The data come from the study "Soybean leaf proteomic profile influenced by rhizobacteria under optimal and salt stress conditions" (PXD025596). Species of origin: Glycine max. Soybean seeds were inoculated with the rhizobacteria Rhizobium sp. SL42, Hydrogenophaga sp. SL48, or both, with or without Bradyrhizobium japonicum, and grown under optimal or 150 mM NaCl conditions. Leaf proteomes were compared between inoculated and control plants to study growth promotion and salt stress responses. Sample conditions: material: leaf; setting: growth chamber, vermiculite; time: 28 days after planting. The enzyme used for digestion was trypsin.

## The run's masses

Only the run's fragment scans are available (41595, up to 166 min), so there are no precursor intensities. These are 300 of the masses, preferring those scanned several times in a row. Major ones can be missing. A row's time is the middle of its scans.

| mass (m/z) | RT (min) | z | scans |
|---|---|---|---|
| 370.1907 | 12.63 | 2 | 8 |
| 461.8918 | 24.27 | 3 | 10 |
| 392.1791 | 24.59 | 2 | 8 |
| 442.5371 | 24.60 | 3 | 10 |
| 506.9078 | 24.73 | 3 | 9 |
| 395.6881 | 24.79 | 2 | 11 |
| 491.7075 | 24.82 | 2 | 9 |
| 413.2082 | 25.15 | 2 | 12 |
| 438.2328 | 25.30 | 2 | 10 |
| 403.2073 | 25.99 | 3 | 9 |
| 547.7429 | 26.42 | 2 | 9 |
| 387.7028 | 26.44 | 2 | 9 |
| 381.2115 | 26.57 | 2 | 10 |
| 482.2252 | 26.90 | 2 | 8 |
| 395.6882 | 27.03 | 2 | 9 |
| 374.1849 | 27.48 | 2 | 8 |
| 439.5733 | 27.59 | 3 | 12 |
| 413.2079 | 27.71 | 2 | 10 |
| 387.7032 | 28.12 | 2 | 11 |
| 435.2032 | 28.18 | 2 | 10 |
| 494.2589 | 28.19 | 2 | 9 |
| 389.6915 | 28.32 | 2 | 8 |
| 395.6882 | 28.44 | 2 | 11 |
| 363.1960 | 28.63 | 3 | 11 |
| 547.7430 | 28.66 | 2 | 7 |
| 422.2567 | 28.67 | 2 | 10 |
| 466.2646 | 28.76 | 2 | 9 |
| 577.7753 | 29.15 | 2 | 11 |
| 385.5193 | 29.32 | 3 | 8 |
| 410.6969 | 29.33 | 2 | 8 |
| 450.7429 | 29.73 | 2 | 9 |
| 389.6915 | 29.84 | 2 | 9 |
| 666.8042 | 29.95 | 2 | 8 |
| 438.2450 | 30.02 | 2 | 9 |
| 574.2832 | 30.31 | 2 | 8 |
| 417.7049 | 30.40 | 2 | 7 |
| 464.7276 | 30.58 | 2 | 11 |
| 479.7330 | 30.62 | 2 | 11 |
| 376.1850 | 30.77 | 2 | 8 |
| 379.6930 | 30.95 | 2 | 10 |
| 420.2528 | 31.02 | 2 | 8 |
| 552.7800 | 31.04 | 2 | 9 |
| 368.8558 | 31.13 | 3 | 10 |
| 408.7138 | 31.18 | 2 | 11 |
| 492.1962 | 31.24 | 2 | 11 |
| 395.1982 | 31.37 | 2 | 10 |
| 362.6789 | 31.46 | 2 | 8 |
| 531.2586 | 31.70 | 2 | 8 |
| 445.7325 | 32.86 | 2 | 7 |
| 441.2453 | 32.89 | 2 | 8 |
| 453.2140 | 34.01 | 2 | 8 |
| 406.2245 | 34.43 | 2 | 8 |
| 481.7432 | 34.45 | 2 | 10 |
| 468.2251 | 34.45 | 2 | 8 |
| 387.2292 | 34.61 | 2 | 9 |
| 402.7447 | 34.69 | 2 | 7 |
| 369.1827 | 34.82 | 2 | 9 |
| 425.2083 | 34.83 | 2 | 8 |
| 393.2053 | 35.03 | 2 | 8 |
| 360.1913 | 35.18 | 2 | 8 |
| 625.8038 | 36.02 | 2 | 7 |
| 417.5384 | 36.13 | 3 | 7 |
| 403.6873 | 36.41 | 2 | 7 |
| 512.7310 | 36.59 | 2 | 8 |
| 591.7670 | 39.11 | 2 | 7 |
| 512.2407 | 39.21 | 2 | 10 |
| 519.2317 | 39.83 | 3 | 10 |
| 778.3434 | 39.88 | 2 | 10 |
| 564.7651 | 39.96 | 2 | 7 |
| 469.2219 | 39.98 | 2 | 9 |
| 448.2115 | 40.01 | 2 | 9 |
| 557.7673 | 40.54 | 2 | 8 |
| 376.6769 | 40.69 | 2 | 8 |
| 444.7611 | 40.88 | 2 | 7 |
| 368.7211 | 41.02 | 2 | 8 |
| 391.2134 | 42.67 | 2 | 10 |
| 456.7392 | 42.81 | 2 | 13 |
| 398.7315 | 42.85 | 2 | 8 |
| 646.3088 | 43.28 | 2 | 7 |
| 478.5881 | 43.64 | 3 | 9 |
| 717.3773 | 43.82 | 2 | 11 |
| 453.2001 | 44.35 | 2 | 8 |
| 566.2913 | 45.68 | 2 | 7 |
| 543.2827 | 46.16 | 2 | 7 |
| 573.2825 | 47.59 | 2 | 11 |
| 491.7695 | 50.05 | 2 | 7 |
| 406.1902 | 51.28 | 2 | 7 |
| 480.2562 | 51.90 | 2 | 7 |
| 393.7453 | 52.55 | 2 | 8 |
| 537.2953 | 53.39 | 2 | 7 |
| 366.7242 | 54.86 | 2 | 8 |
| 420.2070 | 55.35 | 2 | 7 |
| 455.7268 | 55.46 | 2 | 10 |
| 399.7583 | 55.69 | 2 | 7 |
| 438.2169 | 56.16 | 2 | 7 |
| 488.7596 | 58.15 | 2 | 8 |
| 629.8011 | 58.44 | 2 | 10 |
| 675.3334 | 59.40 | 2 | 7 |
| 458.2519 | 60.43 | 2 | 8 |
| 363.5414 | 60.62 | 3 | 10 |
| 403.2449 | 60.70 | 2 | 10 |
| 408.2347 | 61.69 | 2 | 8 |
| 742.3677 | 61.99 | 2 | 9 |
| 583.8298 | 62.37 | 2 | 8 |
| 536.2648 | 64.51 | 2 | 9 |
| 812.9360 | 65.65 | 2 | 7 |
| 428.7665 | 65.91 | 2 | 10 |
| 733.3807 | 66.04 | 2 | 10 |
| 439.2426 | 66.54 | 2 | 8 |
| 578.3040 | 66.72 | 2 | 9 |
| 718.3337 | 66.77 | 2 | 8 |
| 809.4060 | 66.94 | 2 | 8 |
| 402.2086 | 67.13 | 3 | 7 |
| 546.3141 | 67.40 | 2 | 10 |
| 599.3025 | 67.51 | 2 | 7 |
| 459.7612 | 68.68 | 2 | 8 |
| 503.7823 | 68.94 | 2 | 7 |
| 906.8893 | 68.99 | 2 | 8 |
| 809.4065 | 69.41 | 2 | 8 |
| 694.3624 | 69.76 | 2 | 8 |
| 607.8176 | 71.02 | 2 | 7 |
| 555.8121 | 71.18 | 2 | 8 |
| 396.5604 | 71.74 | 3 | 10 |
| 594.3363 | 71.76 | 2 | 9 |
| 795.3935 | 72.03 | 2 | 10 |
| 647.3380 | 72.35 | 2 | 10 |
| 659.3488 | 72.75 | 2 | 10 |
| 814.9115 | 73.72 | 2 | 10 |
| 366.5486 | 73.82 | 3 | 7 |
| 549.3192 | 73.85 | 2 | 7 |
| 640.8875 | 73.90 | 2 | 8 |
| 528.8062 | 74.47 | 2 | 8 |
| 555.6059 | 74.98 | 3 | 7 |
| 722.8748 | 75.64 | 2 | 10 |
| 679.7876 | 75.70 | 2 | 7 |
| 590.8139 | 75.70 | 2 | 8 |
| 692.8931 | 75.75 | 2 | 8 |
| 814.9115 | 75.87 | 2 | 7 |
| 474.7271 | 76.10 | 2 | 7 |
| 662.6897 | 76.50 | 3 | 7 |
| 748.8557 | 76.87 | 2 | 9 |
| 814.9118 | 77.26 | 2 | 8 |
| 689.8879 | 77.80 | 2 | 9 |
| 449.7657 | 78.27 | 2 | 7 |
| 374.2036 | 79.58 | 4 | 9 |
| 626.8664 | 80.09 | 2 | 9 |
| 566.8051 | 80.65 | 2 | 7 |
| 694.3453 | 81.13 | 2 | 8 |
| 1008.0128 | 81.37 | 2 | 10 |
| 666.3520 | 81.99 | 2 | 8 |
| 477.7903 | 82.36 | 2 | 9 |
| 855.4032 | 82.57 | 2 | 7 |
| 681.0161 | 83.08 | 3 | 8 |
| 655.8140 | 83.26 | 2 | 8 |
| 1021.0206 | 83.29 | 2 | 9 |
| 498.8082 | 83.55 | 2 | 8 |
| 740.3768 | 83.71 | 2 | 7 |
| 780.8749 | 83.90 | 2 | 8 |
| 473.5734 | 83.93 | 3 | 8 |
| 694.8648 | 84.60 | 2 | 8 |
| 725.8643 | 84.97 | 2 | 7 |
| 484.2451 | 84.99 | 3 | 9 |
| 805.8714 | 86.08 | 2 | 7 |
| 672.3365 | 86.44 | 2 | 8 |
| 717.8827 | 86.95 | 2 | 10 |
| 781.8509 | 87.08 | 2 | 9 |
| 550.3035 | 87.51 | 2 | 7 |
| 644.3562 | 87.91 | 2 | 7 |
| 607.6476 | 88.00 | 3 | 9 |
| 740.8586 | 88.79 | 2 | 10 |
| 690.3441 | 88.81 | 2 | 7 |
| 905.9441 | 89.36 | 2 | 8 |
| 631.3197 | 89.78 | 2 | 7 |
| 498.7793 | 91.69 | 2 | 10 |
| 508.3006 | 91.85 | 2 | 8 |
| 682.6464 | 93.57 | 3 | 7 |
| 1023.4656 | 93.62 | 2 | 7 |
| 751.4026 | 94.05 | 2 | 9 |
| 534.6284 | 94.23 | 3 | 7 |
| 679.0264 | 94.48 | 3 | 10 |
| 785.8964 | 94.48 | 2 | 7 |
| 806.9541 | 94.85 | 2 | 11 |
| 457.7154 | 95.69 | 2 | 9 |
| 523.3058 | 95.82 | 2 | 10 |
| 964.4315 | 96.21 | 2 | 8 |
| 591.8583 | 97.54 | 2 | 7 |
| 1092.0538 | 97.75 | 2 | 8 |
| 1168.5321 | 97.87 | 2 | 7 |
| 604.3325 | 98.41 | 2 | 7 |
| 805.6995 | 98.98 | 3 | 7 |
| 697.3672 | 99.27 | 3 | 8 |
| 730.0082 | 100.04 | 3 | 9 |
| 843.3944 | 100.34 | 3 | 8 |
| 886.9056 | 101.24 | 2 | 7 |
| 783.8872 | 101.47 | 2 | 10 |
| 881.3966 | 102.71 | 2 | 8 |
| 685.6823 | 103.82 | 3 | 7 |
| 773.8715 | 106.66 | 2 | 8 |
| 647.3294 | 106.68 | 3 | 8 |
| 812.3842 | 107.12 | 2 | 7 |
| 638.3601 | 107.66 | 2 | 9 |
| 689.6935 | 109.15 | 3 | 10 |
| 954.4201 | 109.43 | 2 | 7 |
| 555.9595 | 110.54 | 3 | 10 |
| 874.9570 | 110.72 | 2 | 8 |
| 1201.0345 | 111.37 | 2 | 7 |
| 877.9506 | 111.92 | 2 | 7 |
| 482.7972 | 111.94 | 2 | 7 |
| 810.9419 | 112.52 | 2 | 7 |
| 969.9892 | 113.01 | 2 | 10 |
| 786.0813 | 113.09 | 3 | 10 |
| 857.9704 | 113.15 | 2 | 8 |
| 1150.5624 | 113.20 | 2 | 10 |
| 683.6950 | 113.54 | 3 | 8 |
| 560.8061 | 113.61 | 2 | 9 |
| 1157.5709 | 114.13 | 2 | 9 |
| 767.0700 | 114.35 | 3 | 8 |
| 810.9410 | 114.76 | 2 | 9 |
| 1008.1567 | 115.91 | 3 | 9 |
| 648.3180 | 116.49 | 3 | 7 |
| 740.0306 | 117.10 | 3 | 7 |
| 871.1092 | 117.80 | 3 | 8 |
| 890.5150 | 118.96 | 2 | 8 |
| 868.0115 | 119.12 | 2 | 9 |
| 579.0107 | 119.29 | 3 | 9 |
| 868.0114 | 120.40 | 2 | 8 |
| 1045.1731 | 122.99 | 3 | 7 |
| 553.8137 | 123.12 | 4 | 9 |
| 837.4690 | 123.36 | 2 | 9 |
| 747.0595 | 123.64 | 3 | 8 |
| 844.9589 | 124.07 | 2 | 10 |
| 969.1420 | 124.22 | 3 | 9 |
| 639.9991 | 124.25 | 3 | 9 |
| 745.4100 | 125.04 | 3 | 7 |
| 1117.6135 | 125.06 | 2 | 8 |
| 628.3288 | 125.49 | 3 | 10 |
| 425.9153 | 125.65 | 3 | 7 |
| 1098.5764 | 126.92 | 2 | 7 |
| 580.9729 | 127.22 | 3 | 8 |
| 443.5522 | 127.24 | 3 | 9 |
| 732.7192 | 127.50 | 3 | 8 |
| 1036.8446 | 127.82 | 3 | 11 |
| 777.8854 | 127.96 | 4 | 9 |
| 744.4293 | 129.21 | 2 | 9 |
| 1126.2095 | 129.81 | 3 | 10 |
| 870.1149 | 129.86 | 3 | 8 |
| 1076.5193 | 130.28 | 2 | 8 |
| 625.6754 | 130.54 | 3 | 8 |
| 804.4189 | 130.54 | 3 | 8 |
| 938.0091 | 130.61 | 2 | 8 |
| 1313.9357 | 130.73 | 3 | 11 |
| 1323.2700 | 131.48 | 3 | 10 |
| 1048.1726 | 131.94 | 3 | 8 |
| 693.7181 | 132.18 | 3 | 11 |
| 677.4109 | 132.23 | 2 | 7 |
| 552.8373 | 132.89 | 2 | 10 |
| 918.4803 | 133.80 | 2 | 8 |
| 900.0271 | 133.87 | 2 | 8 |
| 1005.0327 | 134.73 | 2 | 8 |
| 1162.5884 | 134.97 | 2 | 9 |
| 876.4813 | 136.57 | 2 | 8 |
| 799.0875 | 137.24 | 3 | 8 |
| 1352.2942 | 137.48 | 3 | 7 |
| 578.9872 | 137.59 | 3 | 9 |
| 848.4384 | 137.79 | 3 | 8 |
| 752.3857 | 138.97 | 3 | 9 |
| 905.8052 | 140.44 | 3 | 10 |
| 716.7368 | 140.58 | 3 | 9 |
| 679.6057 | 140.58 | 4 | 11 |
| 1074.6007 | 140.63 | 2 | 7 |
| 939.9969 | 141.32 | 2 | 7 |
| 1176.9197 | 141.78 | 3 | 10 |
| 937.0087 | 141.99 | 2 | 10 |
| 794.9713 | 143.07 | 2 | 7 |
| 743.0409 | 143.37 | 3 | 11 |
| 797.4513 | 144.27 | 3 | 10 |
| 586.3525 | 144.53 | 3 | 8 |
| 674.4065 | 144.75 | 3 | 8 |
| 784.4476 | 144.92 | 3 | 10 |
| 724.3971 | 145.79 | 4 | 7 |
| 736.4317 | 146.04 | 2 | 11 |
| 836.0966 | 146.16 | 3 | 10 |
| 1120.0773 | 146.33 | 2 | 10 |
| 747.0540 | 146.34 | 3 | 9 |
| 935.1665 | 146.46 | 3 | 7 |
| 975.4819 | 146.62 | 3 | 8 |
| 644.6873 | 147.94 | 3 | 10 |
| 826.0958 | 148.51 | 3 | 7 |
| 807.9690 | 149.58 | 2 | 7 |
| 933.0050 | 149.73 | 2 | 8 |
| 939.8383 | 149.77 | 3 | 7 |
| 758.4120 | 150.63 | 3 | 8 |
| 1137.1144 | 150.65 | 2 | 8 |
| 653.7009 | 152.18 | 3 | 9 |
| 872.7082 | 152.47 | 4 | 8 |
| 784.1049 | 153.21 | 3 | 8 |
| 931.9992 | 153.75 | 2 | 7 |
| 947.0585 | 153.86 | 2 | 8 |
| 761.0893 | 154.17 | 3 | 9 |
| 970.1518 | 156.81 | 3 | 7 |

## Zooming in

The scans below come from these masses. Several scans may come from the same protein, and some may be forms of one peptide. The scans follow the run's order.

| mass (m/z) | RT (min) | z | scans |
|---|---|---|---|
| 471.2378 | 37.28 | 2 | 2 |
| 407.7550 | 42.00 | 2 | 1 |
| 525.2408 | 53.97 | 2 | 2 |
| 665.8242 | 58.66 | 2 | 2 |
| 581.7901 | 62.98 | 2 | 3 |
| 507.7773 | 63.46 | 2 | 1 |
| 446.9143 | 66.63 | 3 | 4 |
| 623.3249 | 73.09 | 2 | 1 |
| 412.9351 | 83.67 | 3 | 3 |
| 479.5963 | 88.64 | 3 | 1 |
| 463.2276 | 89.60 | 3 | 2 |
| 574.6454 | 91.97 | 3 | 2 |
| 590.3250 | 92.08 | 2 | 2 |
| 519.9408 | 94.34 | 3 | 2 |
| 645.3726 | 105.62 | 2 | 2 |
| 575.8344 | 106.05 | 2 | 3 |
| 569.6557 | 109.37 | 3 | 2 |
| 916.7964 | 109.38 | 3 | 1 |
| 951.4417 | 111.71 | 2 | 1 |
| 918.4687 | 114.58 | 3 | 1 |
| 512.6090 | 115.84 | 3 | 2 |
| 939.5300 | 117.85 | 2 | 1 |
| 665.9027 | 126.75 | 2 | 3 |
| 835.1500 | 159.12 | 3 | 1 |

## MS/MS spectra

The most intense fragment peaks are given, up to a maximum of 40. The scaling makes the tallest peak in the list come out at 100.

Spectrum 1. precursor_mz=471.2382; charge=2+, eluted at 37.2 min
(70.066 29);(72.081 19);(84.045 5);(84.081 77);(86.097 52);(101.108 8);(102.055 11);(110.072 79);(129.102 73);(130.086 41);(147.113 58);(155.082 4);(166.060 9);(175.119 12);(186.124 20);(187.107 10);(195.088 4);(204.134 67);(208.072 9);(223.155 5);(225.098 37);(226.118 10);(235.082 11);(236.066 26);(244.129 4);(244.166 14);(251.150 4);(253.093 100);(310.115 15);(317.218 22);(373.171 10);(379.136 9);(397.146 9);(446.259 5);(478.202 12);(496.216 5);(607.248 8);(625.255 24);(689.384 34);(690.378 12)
Marked peaks:
72.081 V immonium
84.045 E-H2O immonium
84.081 K-NH3 immonium
86.097 L/I immonium
101.108 K immonium
102.055 E immonium
110.072 H immonium
129.102 y(1)-H2O
130.086 y(1)-NH3
147.113 y(1)
186.124 y(2)-H2O
187.107 y(2)-NH3
195.088 HG internal
204.134 y(2)
225.098 a(2)
226.118 GSV-H2O internal
235.082 b(2)-H2O
244.129 GSV internal
253.093 b(2)
310.115 b(3)
317.218 y(3)
373.171 GSVE internal
379.136 b(4)-H2O
397.146 b(4)
446.259 y(4)
478.202 b(5)-H2O
496.216 b(5)
607.248 b(6)-H2O
625.255 b(6)
689.384 y(7)
Putative peptide: DHGSVELGK [99%]
Source protein: Citrate synthase (LOC100781418, I1KTQ4)

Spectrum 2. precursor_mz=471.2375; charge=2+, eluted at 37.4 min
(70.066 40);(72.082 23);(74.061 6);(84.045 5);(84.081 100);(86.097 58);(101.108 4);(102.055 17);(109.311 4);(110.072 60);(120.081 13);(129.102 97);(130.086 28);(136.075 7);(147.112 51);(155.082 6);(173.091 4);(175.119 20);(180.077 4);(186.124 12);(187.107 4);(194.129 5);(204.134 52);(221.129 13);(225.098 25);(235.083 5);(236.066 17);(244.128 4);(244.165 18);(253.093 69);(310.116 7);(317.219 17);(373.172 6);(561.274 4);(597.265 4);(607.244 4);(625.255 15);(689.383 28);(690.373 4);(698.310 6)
Same precursor as scan 1 and at about the same time. Recurring here: scan 1's b(2), b(3), b(6), y(1), y(2), y(3) and y(7).
Marked peaks:
72.082 V immonium
84.045 E-H2O immonium
84.081 K-NH3 immonium
86.097 L/I immonium
101.108 K immonium
102.055 E immonium
110.072 H immonium
129.102 y(1)-H2O
130.086 y(1)-NH3
147.112 y(1)
186.124 y(2)-H2O
187.107 y(2)-NH3
204.134 y(2)
225.098 a(2)
235.083 b(2)-H2O
244.128 GSV internal
253.093 b(2)
310.116 b(3)
317.219 y(3)
373.172 GSVE internal
597.265 a(6)
607.244 b(6)-H2O
625.255 b(6)
689.383 y(7)
Putative peptide: DHGSVELGK [99%]
Source protein: Citrate synthase (LOC100781418, I1KTQ4)

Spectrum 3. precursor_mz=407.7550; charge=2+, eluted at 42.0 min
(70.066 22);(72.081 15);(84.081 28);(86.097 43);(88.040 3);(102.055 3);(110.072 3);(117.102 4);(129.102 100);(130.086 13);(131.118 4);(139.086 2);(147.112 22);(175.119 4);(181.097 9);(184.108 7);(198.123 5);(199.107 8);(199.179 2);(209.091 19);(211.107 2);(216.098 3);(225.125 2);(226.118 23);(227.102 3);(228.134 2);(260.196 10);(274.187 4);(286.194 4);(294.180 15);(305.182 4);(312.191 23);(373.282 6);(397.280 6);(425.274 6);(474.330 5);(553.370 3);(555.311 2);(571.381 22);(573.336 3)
Marked peaks:
70.066 P immonium
84.081 K-NH3 immonium
86.097 L/I immonium
88.040 a(1)
129.102 y(1)-H2O
130.086 y(1)-NH3
147.112 y(1)
226.118 b(2)-H2O
227.102 b(2)-NH3
260.196 y(2)
286.194 y(5)²⁺
294.180 PTL-H2O internal
312.191 PTL internal
373.282 y(3)
425.274 PTLI internal
474.330 y(4)
553.370 y(5)-H2O
555.311 b(5)
571.381 y(5)
Putative peptide: DKPTLIK [90%]

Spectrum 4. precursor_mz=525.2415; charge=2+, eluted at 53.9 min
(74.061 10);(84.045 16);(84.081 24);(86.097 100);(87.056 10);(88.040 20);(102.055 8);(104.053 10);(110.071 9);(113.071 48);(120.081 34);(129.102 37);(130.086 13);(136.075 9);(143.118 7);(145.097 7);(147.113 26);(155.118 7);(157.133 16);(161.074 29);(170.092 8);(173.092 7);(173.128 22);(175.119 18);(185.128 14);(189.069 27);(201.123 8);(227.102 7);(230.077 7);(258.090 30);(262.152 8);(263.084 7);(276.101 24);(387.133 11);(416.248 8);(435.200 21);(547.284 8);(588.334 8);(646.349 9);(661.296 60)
Marked peaks:
84.045 E-H2O immonium
84.081 K-NH3 immonium
86.097 L/I immonium
102.055 E immonium
104.053 M immonium
129.102 y(1)-H2O
130.086 y(1)-NH3
147.113 y(1)
161.074 a(2)
173.128 SI-CO internal
189.069 b(2)
201.123 SI internal
227.102 PE internal
258.090 b(3)-H2O
276.101 b(3)
387.133 PEC[Carbamidomethyl] internal
435.200 y(3)
661.296 y(5)
Putative peptide: GMSIPEC[Carbamidomethyl]QK [99%]
Source protein: Citrate synthase (LOC100781418, I1KTQ4)

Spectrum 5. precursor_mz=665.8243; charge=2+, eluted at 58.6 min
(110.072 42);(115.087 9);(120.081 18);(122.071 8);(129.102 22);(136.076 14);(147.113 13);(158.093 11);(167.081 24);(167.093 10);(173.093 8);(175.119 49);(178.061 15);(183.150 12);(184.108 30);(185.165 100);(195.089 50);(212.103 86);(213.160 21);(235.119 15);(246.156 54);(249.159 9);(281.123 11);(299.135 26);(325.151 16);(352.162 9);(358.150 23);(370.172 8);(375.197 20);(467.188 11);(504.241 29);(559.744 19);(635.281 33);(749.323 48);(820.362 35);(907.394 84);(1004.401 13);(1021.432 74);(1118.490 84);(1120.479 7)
Marked peaks:
158.093 y(1)-NH3
175.119 y(1)
184.108 PN-CO internal
185.165 a(2)
212.103 PN internal
213.160 b(2)
246.156 y(2)
281.123 PNS-H2O internal
299.135 PNS internal
370.172 PNSA internal
375.197 y(3)
504.241 y(4)
559.744 y(10)²⁺
635.281 y(5)
749.323 y(6)
820.362 y(7)
907.394 y(8)
1004.401 y(9)-NH3
1021.432 y(9)
1118.490 y(10)
Putative peptide: VLPNSANMEEAR [99%]
Source protein: NADH dehydrogenase [ubiquinone] 1 alpha subcomplex subunit 6 (LOC100814371, I1M0N9)

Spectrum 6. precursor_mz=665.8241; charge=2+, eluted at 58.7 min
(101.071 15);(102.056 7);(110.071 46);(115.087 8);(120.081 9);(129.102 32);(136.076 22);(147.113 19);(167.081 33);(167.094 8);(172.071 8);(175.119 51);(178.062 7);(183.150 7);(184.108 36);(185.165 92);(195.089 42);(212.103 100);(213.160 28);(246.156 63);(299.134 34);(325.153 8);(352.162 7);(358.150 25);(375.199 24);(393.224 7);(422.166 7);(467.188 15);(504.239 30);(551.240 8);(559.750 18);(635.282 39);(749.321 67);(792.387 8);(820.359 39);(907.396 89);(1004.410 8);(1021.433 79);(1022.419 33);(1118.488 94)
The same precursor as scan 5 and at about the same time. Recurring here: that scan's y(4), y(5), y(6), y(7), y(8), y(9), y(10) and y(10)²⁺.
Marked peaks:
102.056 E immonium
175.119 y(1)
184.108 PN-CO internal
185.165 a(2)
212.103 PN internal
213.160 b(2)
246.156 y(2)
299.134 PNS internal
375.199 y(3)
504.239 y(4)
551.240 y(10)-NH3²⁺
559.750 y(10)²⁺
635.282 y(5)
749.321 y(6)
820.359 y(7)
907.396 y(8)
1004.410 y(9)-NH3
1021.433 y(9)
1118.488 y(10)
Putative peptide: VLPNSANMEEAR [99%]
Source protein: NADH dehydrogenase [ubiquinone] 1 alpha subcomplex subunit 6 (LOC100814371, I1M0N9)

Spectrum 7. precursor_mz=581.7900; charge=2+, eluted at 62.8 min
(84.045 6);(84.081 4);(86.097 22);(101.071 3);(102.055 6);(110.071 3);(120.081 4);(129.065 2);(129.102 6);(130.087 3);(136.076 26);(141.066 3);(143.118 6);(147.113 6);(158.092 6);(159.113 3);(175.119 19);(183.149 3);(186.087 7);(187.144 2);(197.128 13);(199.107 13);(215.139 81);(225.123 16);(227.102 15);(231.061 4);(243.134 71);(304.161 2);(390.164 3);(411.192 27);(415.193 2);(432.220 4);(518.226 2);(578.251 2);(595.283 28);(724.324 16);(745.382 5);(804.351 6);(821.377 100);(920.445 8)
Marked peaks:
84.045 E-H2O immonium
86.097 L/I immonium
101.071 Q immonium
102.055 a(1)
136.076 Y immonium
158.092 y(1)-NH3
175.119 y(1)
197.128 VP internal
199.107 PE-CO internal
215.139 a(2)
225.123 b(2)-H2O
227.102 PE internal
243.134 b(2)
304.161 y(2)
390.164 PEY internal
411.192 y(6)²⁺
415.193 y(3)-NH3
432.220 y(3)
518.226 PEYQ internal
578.251 y(4)-NH3
595.283 y(4)
724.324 y(5)
804.351 y(6)-NH3
821.377 y(6)
920.445 y(7)
Putative peptide: ELVPEYQER [99%]
Source protein: Citrate synthase (LOC100781418, I1KTQ4)

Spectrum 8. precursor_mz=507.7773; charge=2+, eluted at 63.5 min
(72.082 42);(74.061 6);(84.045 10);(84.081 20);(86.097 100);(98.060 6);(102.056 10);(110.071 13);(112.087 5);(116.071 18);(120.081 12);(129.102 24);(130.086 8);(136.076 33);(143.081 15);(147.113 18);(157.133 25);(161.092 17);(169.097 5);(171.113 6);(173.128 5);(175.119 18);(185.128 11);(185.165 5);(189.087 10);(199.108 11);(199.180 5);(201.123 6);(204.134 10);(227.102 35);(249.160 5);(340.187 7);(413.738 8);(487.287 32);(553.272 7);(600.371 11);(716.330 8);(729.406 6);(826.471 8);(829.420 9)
Marked peaks:
72.082 V immonium
74.061 T immonium
84.045 E-H2O immonium
84.081 K-NH3 immonium
86.097 L/I immonium
102.056 E immonium
129.102 y(1)-H2O
130.086 y(1)-NH3
147.113 y(1)
161.092 a(2)
171.113 TP-CO internal
189.087 b(2)
199.108 TP internal
204.134 y(2)
227.102 PE internal
340.187 PEI internal
413.738 y(8)²⁺
487.287 y(5)
600.371 y(6)
826.471 y(8)
Putative peptide: STPEIPSVGK [99%]
Source protein: FAS1 domain-containing protein (LOC100500293, A0A0R0H8B1)

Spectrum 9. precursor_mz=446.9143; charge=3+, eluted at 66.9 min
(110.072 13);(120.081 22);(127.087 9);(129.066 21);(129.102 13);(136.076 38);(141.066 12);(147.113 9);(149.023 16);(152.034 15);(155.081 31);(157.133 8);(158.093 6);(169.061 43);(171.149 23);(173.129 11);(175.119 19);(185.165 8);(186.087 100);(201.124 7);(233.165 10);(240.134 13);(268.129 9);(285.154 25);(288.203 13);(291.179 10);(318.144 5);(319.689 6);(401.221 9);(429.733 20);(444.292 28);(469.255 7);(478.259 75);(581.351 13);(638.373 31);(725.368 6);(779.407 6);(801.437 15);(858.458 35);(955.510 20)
Marked peaks:
110.072 H immonium
127.087 PG-CO internal
136.076 Y immonium
155.081 PG internal
158.093 a(2)
169.061 b(2)-NH3
175.119 y(1)
186.087 b(2)
268.129 b(3)-NH3
285.154 b(3)
288.203 y(2)
291.179 y(5)²⁺
318.144 PGY internal
319.689 y(6)²⁺
401.221 y(7)²⁺
429.733 y(8)²⁺
444.292 y(4)
478.259 y(9)²⁺
581.351 y(5)
638.373 y(6)
801.437 y(7)
858.458 y(8)
955.510 y(9)
Putative peptide: GQVVPGYGHGVLR [99%]
Source protein: Citrate synthase (LOC100781418, I1KTQ4)

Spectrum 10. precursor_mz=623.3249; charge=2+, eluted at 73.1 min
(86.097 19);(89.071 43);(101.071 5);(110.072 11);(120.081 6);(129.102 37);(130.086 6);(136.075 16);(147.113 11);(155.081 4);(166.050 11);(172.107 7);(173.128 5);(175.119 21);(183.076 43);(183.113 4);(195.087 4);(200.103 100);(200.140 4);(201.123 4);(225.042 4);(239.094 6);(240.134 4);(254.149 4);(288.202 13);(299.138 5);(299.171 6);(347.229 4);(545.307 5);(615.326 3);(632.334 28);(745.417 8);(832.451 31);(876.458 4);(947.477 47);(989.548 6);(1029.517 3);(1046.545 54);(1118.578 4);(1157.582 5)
Marked peaks:
86.097 L/I immonium
101.071 Q immonium
172.107 a(2)
173.128 SL-CO internal
175.119 y(1)
183.076 b(2)-NH3
183.113 SL-H2O internal
200.103 b(2)
201.123 SL internal
288.202 y(2)
299.171 b(3)
545.307 y(4)
632.334 y(5)
745.417 y(6)
832.451 y(7)
947.477 y(8)
1029.517 y(9)-NH3
1046.545 y(9)
1157.582 y(10)-NH3
Putative peptide: AQVDSLSQELR [99%]
Source protein: Citrate synthase (LOC100781418, I1KTQ4)

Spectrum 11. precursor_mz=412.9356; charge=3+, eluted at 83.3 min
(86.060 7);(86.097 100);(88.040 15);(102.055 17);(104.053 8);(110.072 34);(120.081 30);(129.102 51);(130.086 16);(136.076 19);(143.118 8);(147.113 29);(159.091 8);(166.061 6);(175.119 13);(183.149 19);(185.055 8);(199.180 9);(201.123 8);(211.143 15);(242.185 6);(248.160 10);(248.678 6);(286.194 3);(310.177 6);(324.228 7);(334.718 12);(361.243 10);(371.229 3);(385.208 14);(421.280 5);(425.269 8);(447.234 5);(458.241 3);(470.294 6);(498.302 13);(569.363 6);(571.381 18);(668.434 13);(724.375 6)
Marked peaks:
86.097 L/I immonium
102.055 E immonium
129.102 y(1)-H2O
130.086 y(1)-NH3
147.113 y(1)
183.149 PI-CO internal
211.143 PI internal
242.185 b(2)
248.160 y(2)
286.194 y(5)²⁺
324.228 PIL internal
334.718 y(6)²⁺
361.243 y(3)
371.229 b(3)
421.280 PPIL internal
425.269 y(8)-NH3²⁺
470.294 b(4)
498.302 y(9)²⁺
569.363 b(5)
571.381 y(5)
668.434 y(6)
Putative peptide: IKEVVPPILTK [99%]
Source protein: Citrate synthase (LOC100781418, I1KTQ4)

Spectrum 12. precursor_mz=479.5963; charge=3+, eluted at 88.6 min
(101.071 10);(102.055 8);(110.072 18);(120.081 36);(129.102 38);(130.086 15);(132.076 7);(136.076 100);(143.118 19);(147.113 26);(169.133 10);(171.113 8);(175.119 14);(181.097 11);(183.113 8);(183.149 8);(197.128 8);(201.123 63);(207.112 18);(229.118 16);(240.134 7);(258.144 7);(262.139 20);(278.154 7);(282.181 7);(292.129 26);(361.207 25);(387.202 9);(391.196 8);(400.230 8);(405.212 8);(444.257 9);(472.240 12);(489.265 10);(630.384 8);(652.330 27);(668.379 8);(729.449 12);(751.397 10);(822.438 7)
Marked peaks:
101.071 Q immonium
102.055 a(1)
120.081 F immonium
129.102 y(1)-H2O
130.086 y(1)-NH3
136.076 Y immonium
143.118 AV-CO internal
147.113 y(1)
171.113 AV internal
240.134 b(2)-H2O
258.144 b(2)
262.139 y(2)
282.181 PLA internal
292.129 YQ internal
361.207 y(3)
387.202 b(3)-H2O
391.196 VYQ internal
405.212 b(3)
472.240 y(4)-NH3
489.265 y(4)
652.330 y(5)
668.379 b(6)-H2O
751.397 y(6)
822.438 y(7)
Putative peptide: EKFPLAVYQVDK [99%]
Source protein: FAS1 domain-containing protein (LOC100500293, A0A0R0H8B1)

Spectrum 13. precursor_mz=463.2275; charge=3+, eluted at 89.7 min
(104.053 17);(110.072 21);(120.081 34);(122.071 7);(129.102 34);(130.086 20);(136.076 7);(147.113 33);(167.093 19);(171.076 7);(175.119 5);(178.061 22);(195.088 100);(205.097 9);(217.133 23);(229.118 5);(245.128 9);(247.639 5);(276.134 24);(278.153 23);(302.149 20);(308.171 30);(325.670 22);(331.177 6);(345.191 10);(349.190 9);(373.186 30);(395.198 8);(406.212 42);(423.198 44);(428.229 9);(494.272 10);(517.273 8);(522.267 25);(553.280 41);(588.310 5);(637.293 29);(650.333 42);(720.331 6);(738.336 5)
Marked peaks:
104.053 M immonium
110.072 H immonium
120.081 F immonium
129.102 y(1)-H2O
130.086 y(1)-NH3
147.113 y(1)
167.093 a(2)
195.088 b(2)
205.097 FG internal
217.133 PF-CO internal
229.118 ID internal
245.128 PF internal
276.134 FGA internal
278.153 y(2)
302.149 PFG internal
308.171 b(3)
325.670 y(6)²⁺
331.177 y(3)-H2O
349.190 y(3)
373.186 PFGA internal
406.212 y(4)
423.198 b(4)
494.272 a(5)
522.267 b(5)
553.280 y(5)
637.293 b(6)
650.333 y(6)
720.331 b(7)-H2O
738.336 b(7)
Putative peptide: GHIDVDTPFGAMK [99%]
Source protein: Water stress and hypersensitive response domain-containing protein (LOC100800203, I1JIU4)

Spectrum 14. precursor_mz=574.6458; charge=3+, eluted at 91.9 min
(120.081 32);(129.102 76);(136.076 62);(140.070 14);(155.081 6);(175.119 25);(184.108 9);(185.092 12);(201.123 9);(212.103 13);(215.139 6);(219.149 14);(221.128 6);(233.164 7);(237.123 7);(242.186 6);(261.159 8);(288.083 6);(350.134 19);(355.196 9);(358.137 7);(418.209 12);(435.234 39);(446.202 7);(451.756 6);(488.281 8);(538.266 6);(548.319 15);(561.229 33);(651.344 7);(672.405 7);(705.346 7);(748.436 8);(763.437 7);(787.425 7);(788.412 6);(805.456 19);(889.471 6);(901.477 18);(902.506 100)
Marked peaks:
136.076 Y immonium
155.081 PG internal
175.119 y(1)
201.123 SI internal
212.103 b(2)-H2O
242.186 IK internal
350.134 YAD internal
355.196 PGSI internal
418.209 y(3)-NH3
435.234 y(3)
446.202 b(4)-H2O
451.756 y(8)²⁺
548.319 y(4)
561.229 b(5)-H2O
748.436 y(6)
805.456 y(7)
902.506 y(8)
Putative peptide: QTYADIKPGSIIPYR [90%]
Source protein: Water stress and hypersensitive response domain-containing protein (LOC100800203, I1JIU4)

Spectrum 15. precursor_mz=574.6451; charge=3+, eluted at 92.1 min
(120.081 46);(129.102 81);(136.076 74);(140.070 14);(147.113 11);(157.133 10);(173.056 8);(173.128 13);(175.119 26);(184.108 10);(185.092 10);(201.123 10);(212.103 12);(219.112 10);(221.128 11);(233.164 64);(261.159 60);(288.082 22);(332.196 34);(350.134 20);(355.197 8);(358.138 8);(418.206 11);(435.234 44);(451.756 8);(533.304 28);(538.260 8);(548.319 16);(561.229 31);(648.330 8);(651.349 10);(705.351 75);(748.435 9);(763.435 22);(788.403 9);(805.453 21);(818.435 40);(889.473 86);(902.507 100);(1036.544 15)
The same precursor as scan 14 and at about the same time. Recurring here: scan 14's y(1), y(3), y(4), y(6), y(7), y(8) and y(8)²⁺.
Marked peaks:
136.076 Y immonium
175.119 y(1)
212.103 b(2)-H2O
350.134 YAD internal
355.197 PGSI internal
418.206 y(3)-NH3
435.234 y(3)
451.756 y(8)²⁺
548.319 y(4)
561.229 b(5)-H2O
748.435 y(6)
805.453 y(7)
902.507 y(8)
Putative peptide: QTYADIKPGSIIPYR [90%]
Source protein: Water stress and hypersensitive response domain-containing protein (LOC100800203, I1JIU4)

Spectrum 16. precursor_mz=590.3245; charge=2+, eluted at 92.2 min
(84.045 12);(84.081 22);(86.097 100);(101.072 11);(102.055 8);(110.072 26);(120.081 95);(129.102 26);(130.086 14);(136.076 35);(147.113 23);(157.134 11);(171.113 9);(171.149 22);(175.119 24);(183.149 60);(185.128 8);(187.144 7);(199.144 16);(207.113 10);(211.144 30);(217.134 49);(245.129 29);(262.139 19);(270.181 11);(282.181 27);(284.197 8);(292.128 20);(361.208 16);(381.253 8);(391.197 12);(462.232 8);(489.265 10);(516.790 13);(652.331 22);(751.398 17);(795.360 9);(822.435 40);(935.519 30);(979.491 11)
Against scan 12, this peptide measures about 257.13 Da lighter. The peaks in common include scan 12's y(1), y(2), y(3), y(4), y(5), y(6) and y(7).
Marked peaks:
84.045 Q-NH3 immonium
84.081 K-NH3 immonium
86.097 L/I immonium
101.072 Q immonium
120.081 F immonium
129.102 y(1)-H2O
130.086 y(1)-NH3
136.076 Y immonium
147.113 y(1)
157.134 LA-CO internal
171.113 AV internal
183.149 PL-CO internal
185.128 LA internal
211.144 PL internal
217.134 a(2)
245.129 b(2)
262.139 y(2)
282.181 PLA internal
284.197 LAV internal
292.128 YQ internal
361.208 y(3)
391.197 VYQ internal
462.232 AVYQ internal
489.265 y(4)
516.790 y(9)²⁺
652.331 y(5)
751.398 y(6)
822.435 y(7)
935.519 y(8)
Putative peptide: FPLAVYQVDK [99%]
Source protein: FAS1 domain-containing protein (LOC100500293, A0A0R0H8B1)

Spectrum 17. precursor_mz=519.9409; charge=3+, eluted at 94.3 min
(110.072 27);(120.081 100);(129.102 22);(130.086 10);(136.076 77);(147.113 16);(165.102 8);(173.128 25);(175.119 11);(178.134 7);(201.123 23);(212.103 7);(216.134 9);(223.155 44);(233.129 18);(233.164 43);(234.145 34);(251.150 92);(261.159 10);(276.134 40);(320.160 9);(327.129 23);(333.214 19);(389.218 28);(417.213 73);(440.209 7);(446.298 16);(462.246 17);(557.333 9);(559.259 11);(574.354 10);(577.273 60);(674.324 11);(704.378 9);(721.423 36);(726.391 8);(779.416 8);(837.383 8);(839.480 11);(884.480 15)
Marked peaks:
110.072 H immonium
120.081 F immonium
129.102 y(1)-H2O
130.086 y(1)-NH3
136.076 Y immonium
147.113 y(1)
212.103 PN internal
216.134 y(2)-H2O
223.155 a(2)
234.145 y(2)
251.150 b(2)
276.134 FQ internal
327.129 PND internal
333.214 y(3)
389.218 FQL internal
446.298 y(4)
462.246 b(4)
557.333 y(5)-NH3
559.259 b(5)-H2O
574.354 y(5)
577.273 b(5)
674.324 b(6)
721.423 y(6)
837.383 b(7)
884.480 y(7)
Putative peptide: HLPNDPYFQLVSK [99%]
Source protein: Citrate synthase (LOC100781418, I1KTQ4)

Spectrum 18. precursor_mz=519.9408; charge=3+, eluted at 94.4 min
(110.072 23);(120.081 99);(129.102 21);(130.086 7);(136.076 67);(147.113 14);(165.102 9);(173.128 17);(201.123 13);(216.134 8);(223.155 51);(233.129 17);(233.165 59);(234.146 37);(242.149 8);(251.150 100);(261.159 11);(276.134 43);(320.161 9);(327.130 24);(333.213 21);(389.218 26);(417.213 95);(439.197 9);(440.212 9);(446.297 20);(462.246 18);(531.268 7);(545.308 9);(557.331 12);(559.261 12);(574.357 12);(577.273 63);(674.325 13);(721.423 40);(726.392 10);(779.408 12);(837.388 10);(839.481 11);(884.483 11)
Same precursor as scan 17 and at about the same time. Shared peaks include scan 17's b(7), y(1), y(2), y(3), y(4), y(5), y(6) and y(7).
Marked peaks:
110.072 H immonium
120.081 F immonium
129.102 y(1)-H2O
130.086 y(1)-NH3
136.076 Y immonium
147.113 y(1)
216.134 y(2)-H2O
223.155 a(2)
234.146 y(2)
242.149 QL internal
251.150 b(2)
276.134 FQ internal
327.130 PND internal
333.213 y(3)
389.218 FQL internal
439.197 YFQ internal
440.212 LPND internal
446.297 y(4)
462.246 b(4)
557.331 y(5)-NH3
559.261 b(5)-H2O
574.357 y(5)
577.273 b(5)
674.325 b(6)
721.423 y(6)
779.408 prec²⁺
837.388 b(7)
884.483 y(7)
Putative peptide: HLPNDPYFQLVSK [99%]
Source protein: Citrate synthase (LOC100781418, I1KTQ4)

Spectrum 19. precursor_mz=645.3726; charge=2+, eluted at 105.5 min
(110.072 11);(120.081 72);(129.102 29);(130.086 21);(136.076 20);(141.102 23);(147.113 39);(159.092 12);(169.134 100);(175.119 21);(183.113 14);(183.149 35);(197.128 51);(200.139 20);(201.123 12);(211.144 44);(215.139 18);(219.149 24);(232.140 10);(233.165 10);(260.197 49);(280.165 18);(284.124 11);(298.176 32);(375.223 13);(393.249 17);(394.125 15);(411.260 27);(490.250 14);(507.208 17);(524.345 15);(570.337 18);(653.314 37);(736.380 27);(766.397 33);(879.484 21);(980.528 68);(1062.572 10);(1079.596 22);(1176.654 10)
Marked peaks:
129.102 y(1)-H2O
130.086 y(1)-NH3
136.076 Y immonium
147.113 y(1)
169.134 PV-CO internal
183.113 VT-H2O internal
183.149 a(2)
197.128 PV internal
201.123 VT internal
211.144 b(2)
215.139 TL internal
260.197 y(2)
280.165 PVT-H2O internal
298.176 PVT internal
375.223 y(3)
393.249 b(4)-H2O
394.125 YDD internal
411.260 b(4)
490.250 y(4)
507.208 IYDD internal
524.345 b(5)
653.314 y(5)
766.397 y(6)
879.484 y(7)
980.528 y(8)
1062.572 y(9)-NH3
1079.596 y(9)
1176.654 y(10)
Putative peptide: IPVTLIYDDIK [99%]
Source protein: Water stress and hypersensitive response domain-containing protein (LOC100800203, I1JIU4)

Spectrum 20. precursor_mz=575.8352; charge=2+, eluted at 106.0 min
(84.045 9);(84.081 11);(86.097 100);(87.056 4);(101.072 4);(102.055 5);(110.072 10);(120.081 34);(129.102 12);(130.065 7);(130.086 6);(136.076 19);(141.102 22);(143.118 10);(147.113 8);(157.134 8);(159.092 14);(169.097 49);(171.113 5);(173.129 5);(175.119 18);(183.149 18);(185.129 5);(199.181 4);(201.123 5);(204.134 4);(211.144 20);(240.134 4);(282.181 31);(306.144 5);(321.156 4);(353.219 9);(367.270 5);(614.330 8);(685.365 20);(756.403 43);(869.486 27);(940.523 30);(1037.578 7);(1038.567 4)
Marked peaks:
86.097 L/I immonium
136.076 Y immonium
141.102 PA-CO internal
157.134 AI-CO internal
169.097 PA internal
175.119 y(1)
183.149 a(2)
185.129 AI internal
211.144 b(2)
282.181 b(3)
306.144 AAY internal
321.156 y(2)-NH3
353.219 PAIA internal
614.330 y(4)
685.365 y(5)
756.403 y(6)
869.486 y(7)
940.523 y(8)
1037.578 y(9)
Putative peptide: LPAIAAYIYR [99%]
Source protein: Citrate synthase (LOC100781418, I1KTQ4)

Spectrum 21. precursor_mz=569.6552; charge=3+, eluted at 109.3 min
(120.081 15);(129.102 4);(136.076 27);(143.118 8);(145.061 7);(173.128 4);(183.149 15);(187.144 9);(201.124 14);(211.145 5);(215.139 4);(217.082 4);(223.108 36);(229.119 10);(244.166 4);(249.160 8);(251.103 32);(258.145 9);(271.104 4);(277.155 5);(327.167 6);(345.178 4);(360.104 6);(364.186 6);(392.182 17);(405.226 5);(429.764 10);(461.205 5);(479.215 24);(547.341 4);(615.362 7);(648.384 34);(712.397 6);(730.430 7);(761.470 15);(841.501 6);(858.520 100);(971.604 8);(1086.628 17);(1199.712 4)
Marked peaks:
120.081 F immonium
129.102 y(1)-H2O
136.076 Y immonium
145.061 b(2)
173.128 IS-CO internal
183.149 IP-CO internal
187.144 IT-CO internal
201.124 IS internal
211.145 IP internal
215.139 IT internal
223.108 SY-CO internal
229.119 ID internal
244.166 y(2)
249.160 YI-CO internal
251.103 SY internal
258.145 b(3)
277.155 YI internal
327.167 b(4)-H2O
345.178 b(4)
364.186 ISY internal
392.182 YID internal
405.226 TFR internal
429.764 y(7)²⁺
479.215 SYID internal
547.341 y(4)
615.362 PITFR internal
648.384 y(5)
761.470 y(6)
841.501 y(7)-NH3
858.520 y(7)
971.604 y(8)
1086.628 y(9)
1199.712 y(10)
Putative peptide: SGISYIDIPITFRPK [99%]
Source protein: Water stress and hypersensitive response domain-containing protein (LOC100800203, I1JIU4)

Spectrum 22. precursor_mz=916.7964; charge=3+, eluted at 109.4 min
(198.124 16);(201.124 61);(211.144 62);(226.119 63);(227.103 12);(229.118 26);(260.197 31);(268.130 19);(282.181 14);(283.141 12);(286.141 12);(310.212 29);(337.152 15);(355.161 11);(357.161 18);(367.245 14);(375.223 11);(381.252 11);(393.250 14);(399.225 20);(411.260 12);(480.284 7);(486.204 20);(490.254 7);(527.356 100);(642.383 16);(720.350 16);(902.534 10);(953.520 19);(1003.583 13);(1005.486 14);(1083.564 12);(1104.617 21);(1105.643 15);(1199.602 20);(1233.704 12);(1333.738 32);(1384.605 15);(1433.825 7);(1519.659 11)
Marked peaks:
201.124 a(2)
229.118 b(2)
260.197 y(2)
268.130 GEV-H2O internal
286.141 GEV internal
337.152 EPQ-H2O internal
355.161 EPQ internal
357.161 PQM internal
367.245 PLR internal
375.223 y(3)
399.225 IGEV internal
486.204 EPQM internal
490.254 y(4)
720.350 y(6)
953.520 y(17)²⁺
1005.486 y(9)
1083.564 y(19)²⁺
Putative peptide: DLEPQMEPLRPPVQIGEVTEDDLK [90%]
Source protein: Cytochrome b5 heme-binding domain-containing protein (LOC100780914, I1L386)

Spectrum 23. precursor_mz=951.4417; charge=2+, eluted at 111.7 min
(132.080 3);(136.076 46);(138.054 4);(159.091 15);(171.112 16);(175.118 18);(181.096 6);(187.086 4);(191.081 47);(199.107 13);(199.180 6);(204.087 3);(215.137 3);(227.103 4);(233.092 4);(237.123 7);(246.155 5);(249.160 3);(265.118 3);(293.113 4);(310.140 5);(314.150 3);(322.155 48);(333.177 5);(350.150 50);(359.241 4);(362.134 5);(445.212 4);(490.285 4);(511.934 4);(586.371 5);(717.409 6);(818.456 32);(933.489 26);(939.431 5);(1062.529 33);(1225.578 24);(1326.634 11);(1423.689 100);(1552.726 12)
Marked peaks:
136.076 Y immonium
159.091 W immonium
171.112 PT-CO internal
175.118 y(1)
181.096 PT-H2O internal
199.107 PT internal
227.103 EP internal
237.123 TY-CO internal
246.155 y(2)
265.118 TY internal
293.113 YE internal
322.155 a(2)
350.150 b(2)
359.241 y(3)
586.371 y(5)
717.409 y(6)
818.456 y(7)
933.489 y(8)
1062.529 y(9)
1225.578 y(10)
1326.634 y(11)
1423.689 y(12)
1552.726 y(13)
Putative peptide: YWEPTYEDTMNLIAR [99%]
Source protein: Citrate synthase (LOC100781418, I1KTQ4)

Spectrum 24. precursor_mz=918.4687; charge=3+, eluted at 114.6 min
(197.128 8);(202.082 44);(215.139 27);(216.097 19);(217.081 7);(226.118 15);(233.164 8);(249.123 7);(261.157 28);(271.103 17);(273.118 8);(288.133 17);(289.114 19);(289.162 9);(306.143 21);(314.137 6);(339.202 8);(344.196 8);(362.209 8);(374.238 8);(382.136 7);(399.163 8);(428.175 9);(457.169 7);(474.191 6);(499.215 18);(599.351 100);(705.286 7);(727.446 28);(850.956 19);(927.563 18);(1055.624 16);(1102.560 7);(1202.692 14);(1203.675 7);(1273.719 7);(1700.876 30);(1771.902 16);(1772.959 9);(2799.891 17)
Marked peaks:
197.128 TL-H2O internal
202.082 b(2)
215.139 TL internal
216.097 SQ internal
217.081 TD internal
226.118 PGA internal
249.123 FT internal
261.157 y(2)
271.103 b(3)-H2O
273.118 SQG internal
288.133 GFT-H2O internal
289.114 b(3)
306.143 GFT internal
314.137 PTD internal
339.202 PGAL internal
344.196 FTL-H2O internal
362.209 FTL internal
374.238 y(3)
399.163 b(4)-H2O
428.175 PTDN internal
457.169 b(5)-NH3
474.191 b(5)
499.215 PTDNA internal
599.351 y(6)
705.286 b(7)-NH3
727.446 y(7)
850.956 y(16)²⁺
927.563 y(9)
1055.624 y(10)
1202.692 y(11)
1273.719 y(12)
1700.876 y(16)
1771.902 y(17)
Putative peptide: SNSQGFTLFAPTDNAFQSLKPGALNK [99%]
Source protein: FAS1 domain-containing protein (LOC100500293, A0A0R0H8B1)

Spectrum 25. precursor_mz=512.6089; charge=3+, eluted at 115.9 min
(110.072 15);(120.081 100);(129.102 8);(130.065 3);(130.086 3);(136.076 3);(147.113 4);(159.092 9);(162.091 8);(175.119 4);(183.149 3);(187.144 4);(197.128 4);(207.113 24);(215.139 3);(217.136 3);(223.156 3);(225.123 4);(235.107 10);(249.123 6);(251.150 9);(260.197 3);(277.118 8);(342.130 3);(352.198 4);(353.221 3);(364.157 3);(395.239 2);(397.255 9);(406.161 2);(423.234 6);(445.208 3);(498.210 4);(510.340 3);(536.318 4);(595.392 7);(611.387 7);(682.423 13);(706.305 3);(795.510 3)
Marked peaks:
110.072 H immonium
120.081 F immonium
129.102 y(1)-H2O
130.086 y(1)-NH3
147.113 y(1)
187.144 TI-CO internal
197.128 TI-H2O internal
207.113 a(2)
215.139 TI internal
223.156 LH-CO internal
235.107 b(2)
249.123 FE-CO internal
251.150 LH internal
260.197 y(2)
277.118 FE internal
352.198 TLH internal
397.255 y(3)
406.161 FEE internal
423.234 ATLH internal
510.340 y(4)
611.387 y(5)
682.423 y(6)
795.510 y(7)
Putative peptide: FSFEETIATLHLK [99%]
Source protein: Water stress and hypersensitive response domain-containing protein (LOC100800203, I1JIU4)

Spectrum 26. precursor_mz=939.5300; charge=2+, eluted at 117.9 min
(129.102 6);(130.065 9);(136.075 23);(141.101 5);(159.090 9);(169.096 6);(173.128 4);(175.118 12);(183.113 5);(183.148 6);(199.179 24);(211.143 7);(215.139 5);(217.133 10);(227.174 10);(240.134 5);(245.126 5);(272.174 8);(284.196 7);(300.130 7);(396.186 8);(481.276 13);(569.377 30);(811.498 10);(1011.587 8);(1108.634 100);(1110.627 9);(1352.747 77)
Marked peaks:
141.101 PA-CO internal
169.096 PA internal
175.118 y(1)
183.148 PL-CO internal
199.179 a(2)
211.143 PL internal
217.133 PF-CO internal
227.174 b(2)
245.126 PF internal
284.196 b(3)
300.130 GAGN internal
569.377 y(5)
811.498 y(7)
1011.587 y(9)
1108.634 y(10)
1352.747 y(12)
Putative peptide: LIGAGNPFPAEIEAPLLR [90%]
Source protein: Copper transport protein (LOC100815028, I1JU26)

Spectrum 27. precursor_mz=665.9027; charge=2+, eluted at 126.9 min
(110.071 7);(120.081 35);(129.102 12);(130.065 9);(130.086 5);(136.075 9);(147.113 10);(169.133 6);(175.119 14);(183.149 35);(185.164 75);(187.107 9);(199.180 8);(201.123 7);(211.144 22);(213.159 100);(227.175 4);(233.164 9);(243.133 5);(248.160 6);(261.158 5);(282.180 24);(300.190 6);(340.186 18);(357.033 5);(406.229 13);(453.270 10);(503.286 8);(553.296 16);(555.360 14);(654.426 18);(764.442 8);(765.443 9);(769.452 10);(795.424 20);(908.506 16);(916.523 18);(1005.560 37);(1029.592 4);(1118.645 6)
Marked peaks:
120.081 F immonium
129.102 y(1)-H2O
130.086 y(1)-NH3
147.113 y(1)
183.149 LP-CO internal
185.164 a(2)
199.180 LL-CO internal
211.144 LP internal
213.159 b(2)
227.175 LL internal
233.164 LF-CO internal
243.133 LE internal
248.160 y(2)
261.158 LF internal
340.186 PLE internal
406.229 y(4)
453.270 LPLE internal
503.286 y(9)²⁺
553.296 y(5)
795.424 y(7)
908.506 y(8)
1005.560 y(9)
1118.645 y(10)
Putative peptide: VLLPLELFGTTK [99%]
Source protein: FAS1 domain-containing protein (LOC100500293, A0A0R0H8B1)

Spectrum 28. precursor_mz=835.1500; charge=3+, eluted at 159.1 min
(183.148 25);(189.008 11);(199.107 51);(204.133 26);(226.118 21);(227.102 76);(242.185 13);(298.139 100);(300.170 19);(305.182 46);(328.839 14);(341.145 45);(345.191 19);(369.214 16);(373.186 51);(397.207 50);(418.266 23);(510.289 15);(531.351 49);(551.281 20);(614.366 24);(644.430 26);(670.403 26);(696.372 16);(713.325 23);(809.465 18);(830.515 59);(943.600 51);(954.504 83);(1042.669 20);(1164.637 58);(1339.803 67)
Marked peaks:
199.107 EP-CO internal
204.133 y(2)
226.118 PGA internal
227.102 EP internal
242.185 b(2)
298.139 PEA internal
300.170 LW internal
305.182 y(3)
341.145 PGGE internal
373.186 PGAF internal
397.207 GEPL internal
418.266 y(4)
510.289 PEAVL internal
531.351 y(5)
551.281 PGGEPL internal
614.366 b(6)
644.430 y(6)
670.403 y(12)²⁺
696.372 PEAVLW internal
830.515 y(7)
943.600 y(8)
954.504 b(10)
1042.669 y(9)
1164.637 b(12)
1339.803 y(12)
Putative peptide: KLPGAFPGGEPLPEAVLWLLLTGK [99%]
Source protein: Citrate synthase (LOC100781418, I1KTQ4)

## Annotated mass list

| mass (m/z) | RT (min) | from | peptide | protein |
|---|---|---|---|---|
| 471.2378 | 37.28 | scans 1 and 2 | DHGSVELGK | Citrate synthase (I1KTQ4) |
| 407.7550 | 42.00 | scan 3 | DKPTLIK | - |
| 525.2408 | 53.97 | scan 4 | GMSIPEC[Carbamidomethyl]QK | Citrate synthase (I1KTQ4) |
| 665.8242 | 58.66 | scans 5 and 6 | VLPNSANMEEAR | NADH dehydrogenase [ubiquinone] 1 alpha subcomplex subunit 6 (I1M0N9) |
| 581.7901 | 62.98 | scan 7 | ELVPEYQER | Citrate synthase (I1KTQ4) |
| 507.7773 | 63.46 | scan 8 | STPEIPSVGK | FAS1 domain-containing protein (A0A0R0H8B1) |
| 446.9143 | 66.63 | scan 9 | GQVVPGYGHGVLR | Citrate synthase (I1KTQ4) |
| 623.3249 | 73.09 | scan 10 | AQVDSLSQELR | Citrate synthase (I1KTQ4) |
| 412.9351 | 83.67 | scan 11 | IKEVVPPILTK | Citrate synthase (I1KTQ4) |
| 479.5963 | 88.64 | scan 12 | EKFPLAVYQVDK | FAS1 domain-containing protein (A0A0R0H8B1) |
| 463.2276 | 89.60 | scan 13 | GHIDVDTPFGAMK | Water stress and hypersensitive response domain-containing protein (I1JIU4) |
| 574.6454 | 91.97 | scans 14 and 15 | QTYADIKPGSIIPYR | Water stress and hypersensitive response domain-containing protein (I1JIU4) |
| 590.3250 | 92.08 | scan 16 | FPLAVYQVDK | FAS1 domain-containing protein (A0A0R0H8B1) |
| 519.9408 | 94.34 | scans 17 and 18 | HLPNDPYFQLVSK | Citrate synthase (I1KTQ4) |
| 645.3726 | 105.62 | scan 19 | IPVTLIYDDIK | Water stress and hypersensitive response domain-containing protein (I1JIU4) |
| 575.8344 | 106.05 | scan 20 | LPAIAAYIYR | Citrate synthase (I1KTQ4) |
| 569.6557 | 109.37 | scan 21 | SGISYIDIPITFRPK | Water stress and hypersensitive response domain-containing protein (I1JIU4) |
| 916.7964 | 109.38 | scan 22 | DLEPQMEPLRPPVQIGEVTEDDLK | Cytochrome b5 heme-binding domain-containing protein (I1L386) |
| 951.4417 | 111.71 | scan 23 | YWEPTYEDTMNLIAR | Citrate synthase (I1KTQ4) |
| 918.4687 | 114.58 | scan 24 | SNSQGFTLFAPTDNAFQSLKPGALNK | FAS1 domain-containing protein (A0A0R0H8B1) |
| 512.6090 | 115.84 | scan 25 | FSFEETIATLHLK | Water stress and hypersensitive response domain-containing protein (I1JIU4) |
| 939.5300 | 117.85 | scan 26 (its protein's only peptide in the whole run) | LIGAGNPFPAEIEAPLLR | Copper transport protein (I1JU26) (rests on one peptide) |
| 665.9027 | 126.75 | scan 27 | VLLPLELFGTTK | FAS1 domain-containing protein (A0A0R0H8B1) |
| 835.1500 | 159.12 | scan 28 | KLPGAFPGGEPLPEAVLWLLLTGK | Citrate synthase (I1KTQ4) |

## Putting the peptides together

- Scans 1, 2, 4, 7, 9, 10, 11, 17, 18, 20, 23 and 28: 10 peptides of Citrate synthase (LOC100781418, I1KTQ4). These scans cover residues 46-54, 61-69, 102-134, 139-149, 201-225, 346-358 and 374-397 of its 472 residues.
- Scans 8, 12, 16, 24 and 27: 5 peptides of FAS1 domain-containing protein (LOC100500293, A0A0R0H8B1). These scans cover residues 70-95, 166-189 and 204-213 of its 250 residues.
- Scans 13, 14, 15, 19, 21 and 25: 5 peptides of Water stress and hypersensitive response domain-containing protein (LOC100800203, I1JIU4). These scans cover residues 125-150, 193-205, 244-258 and 279-291 of its 321 residues.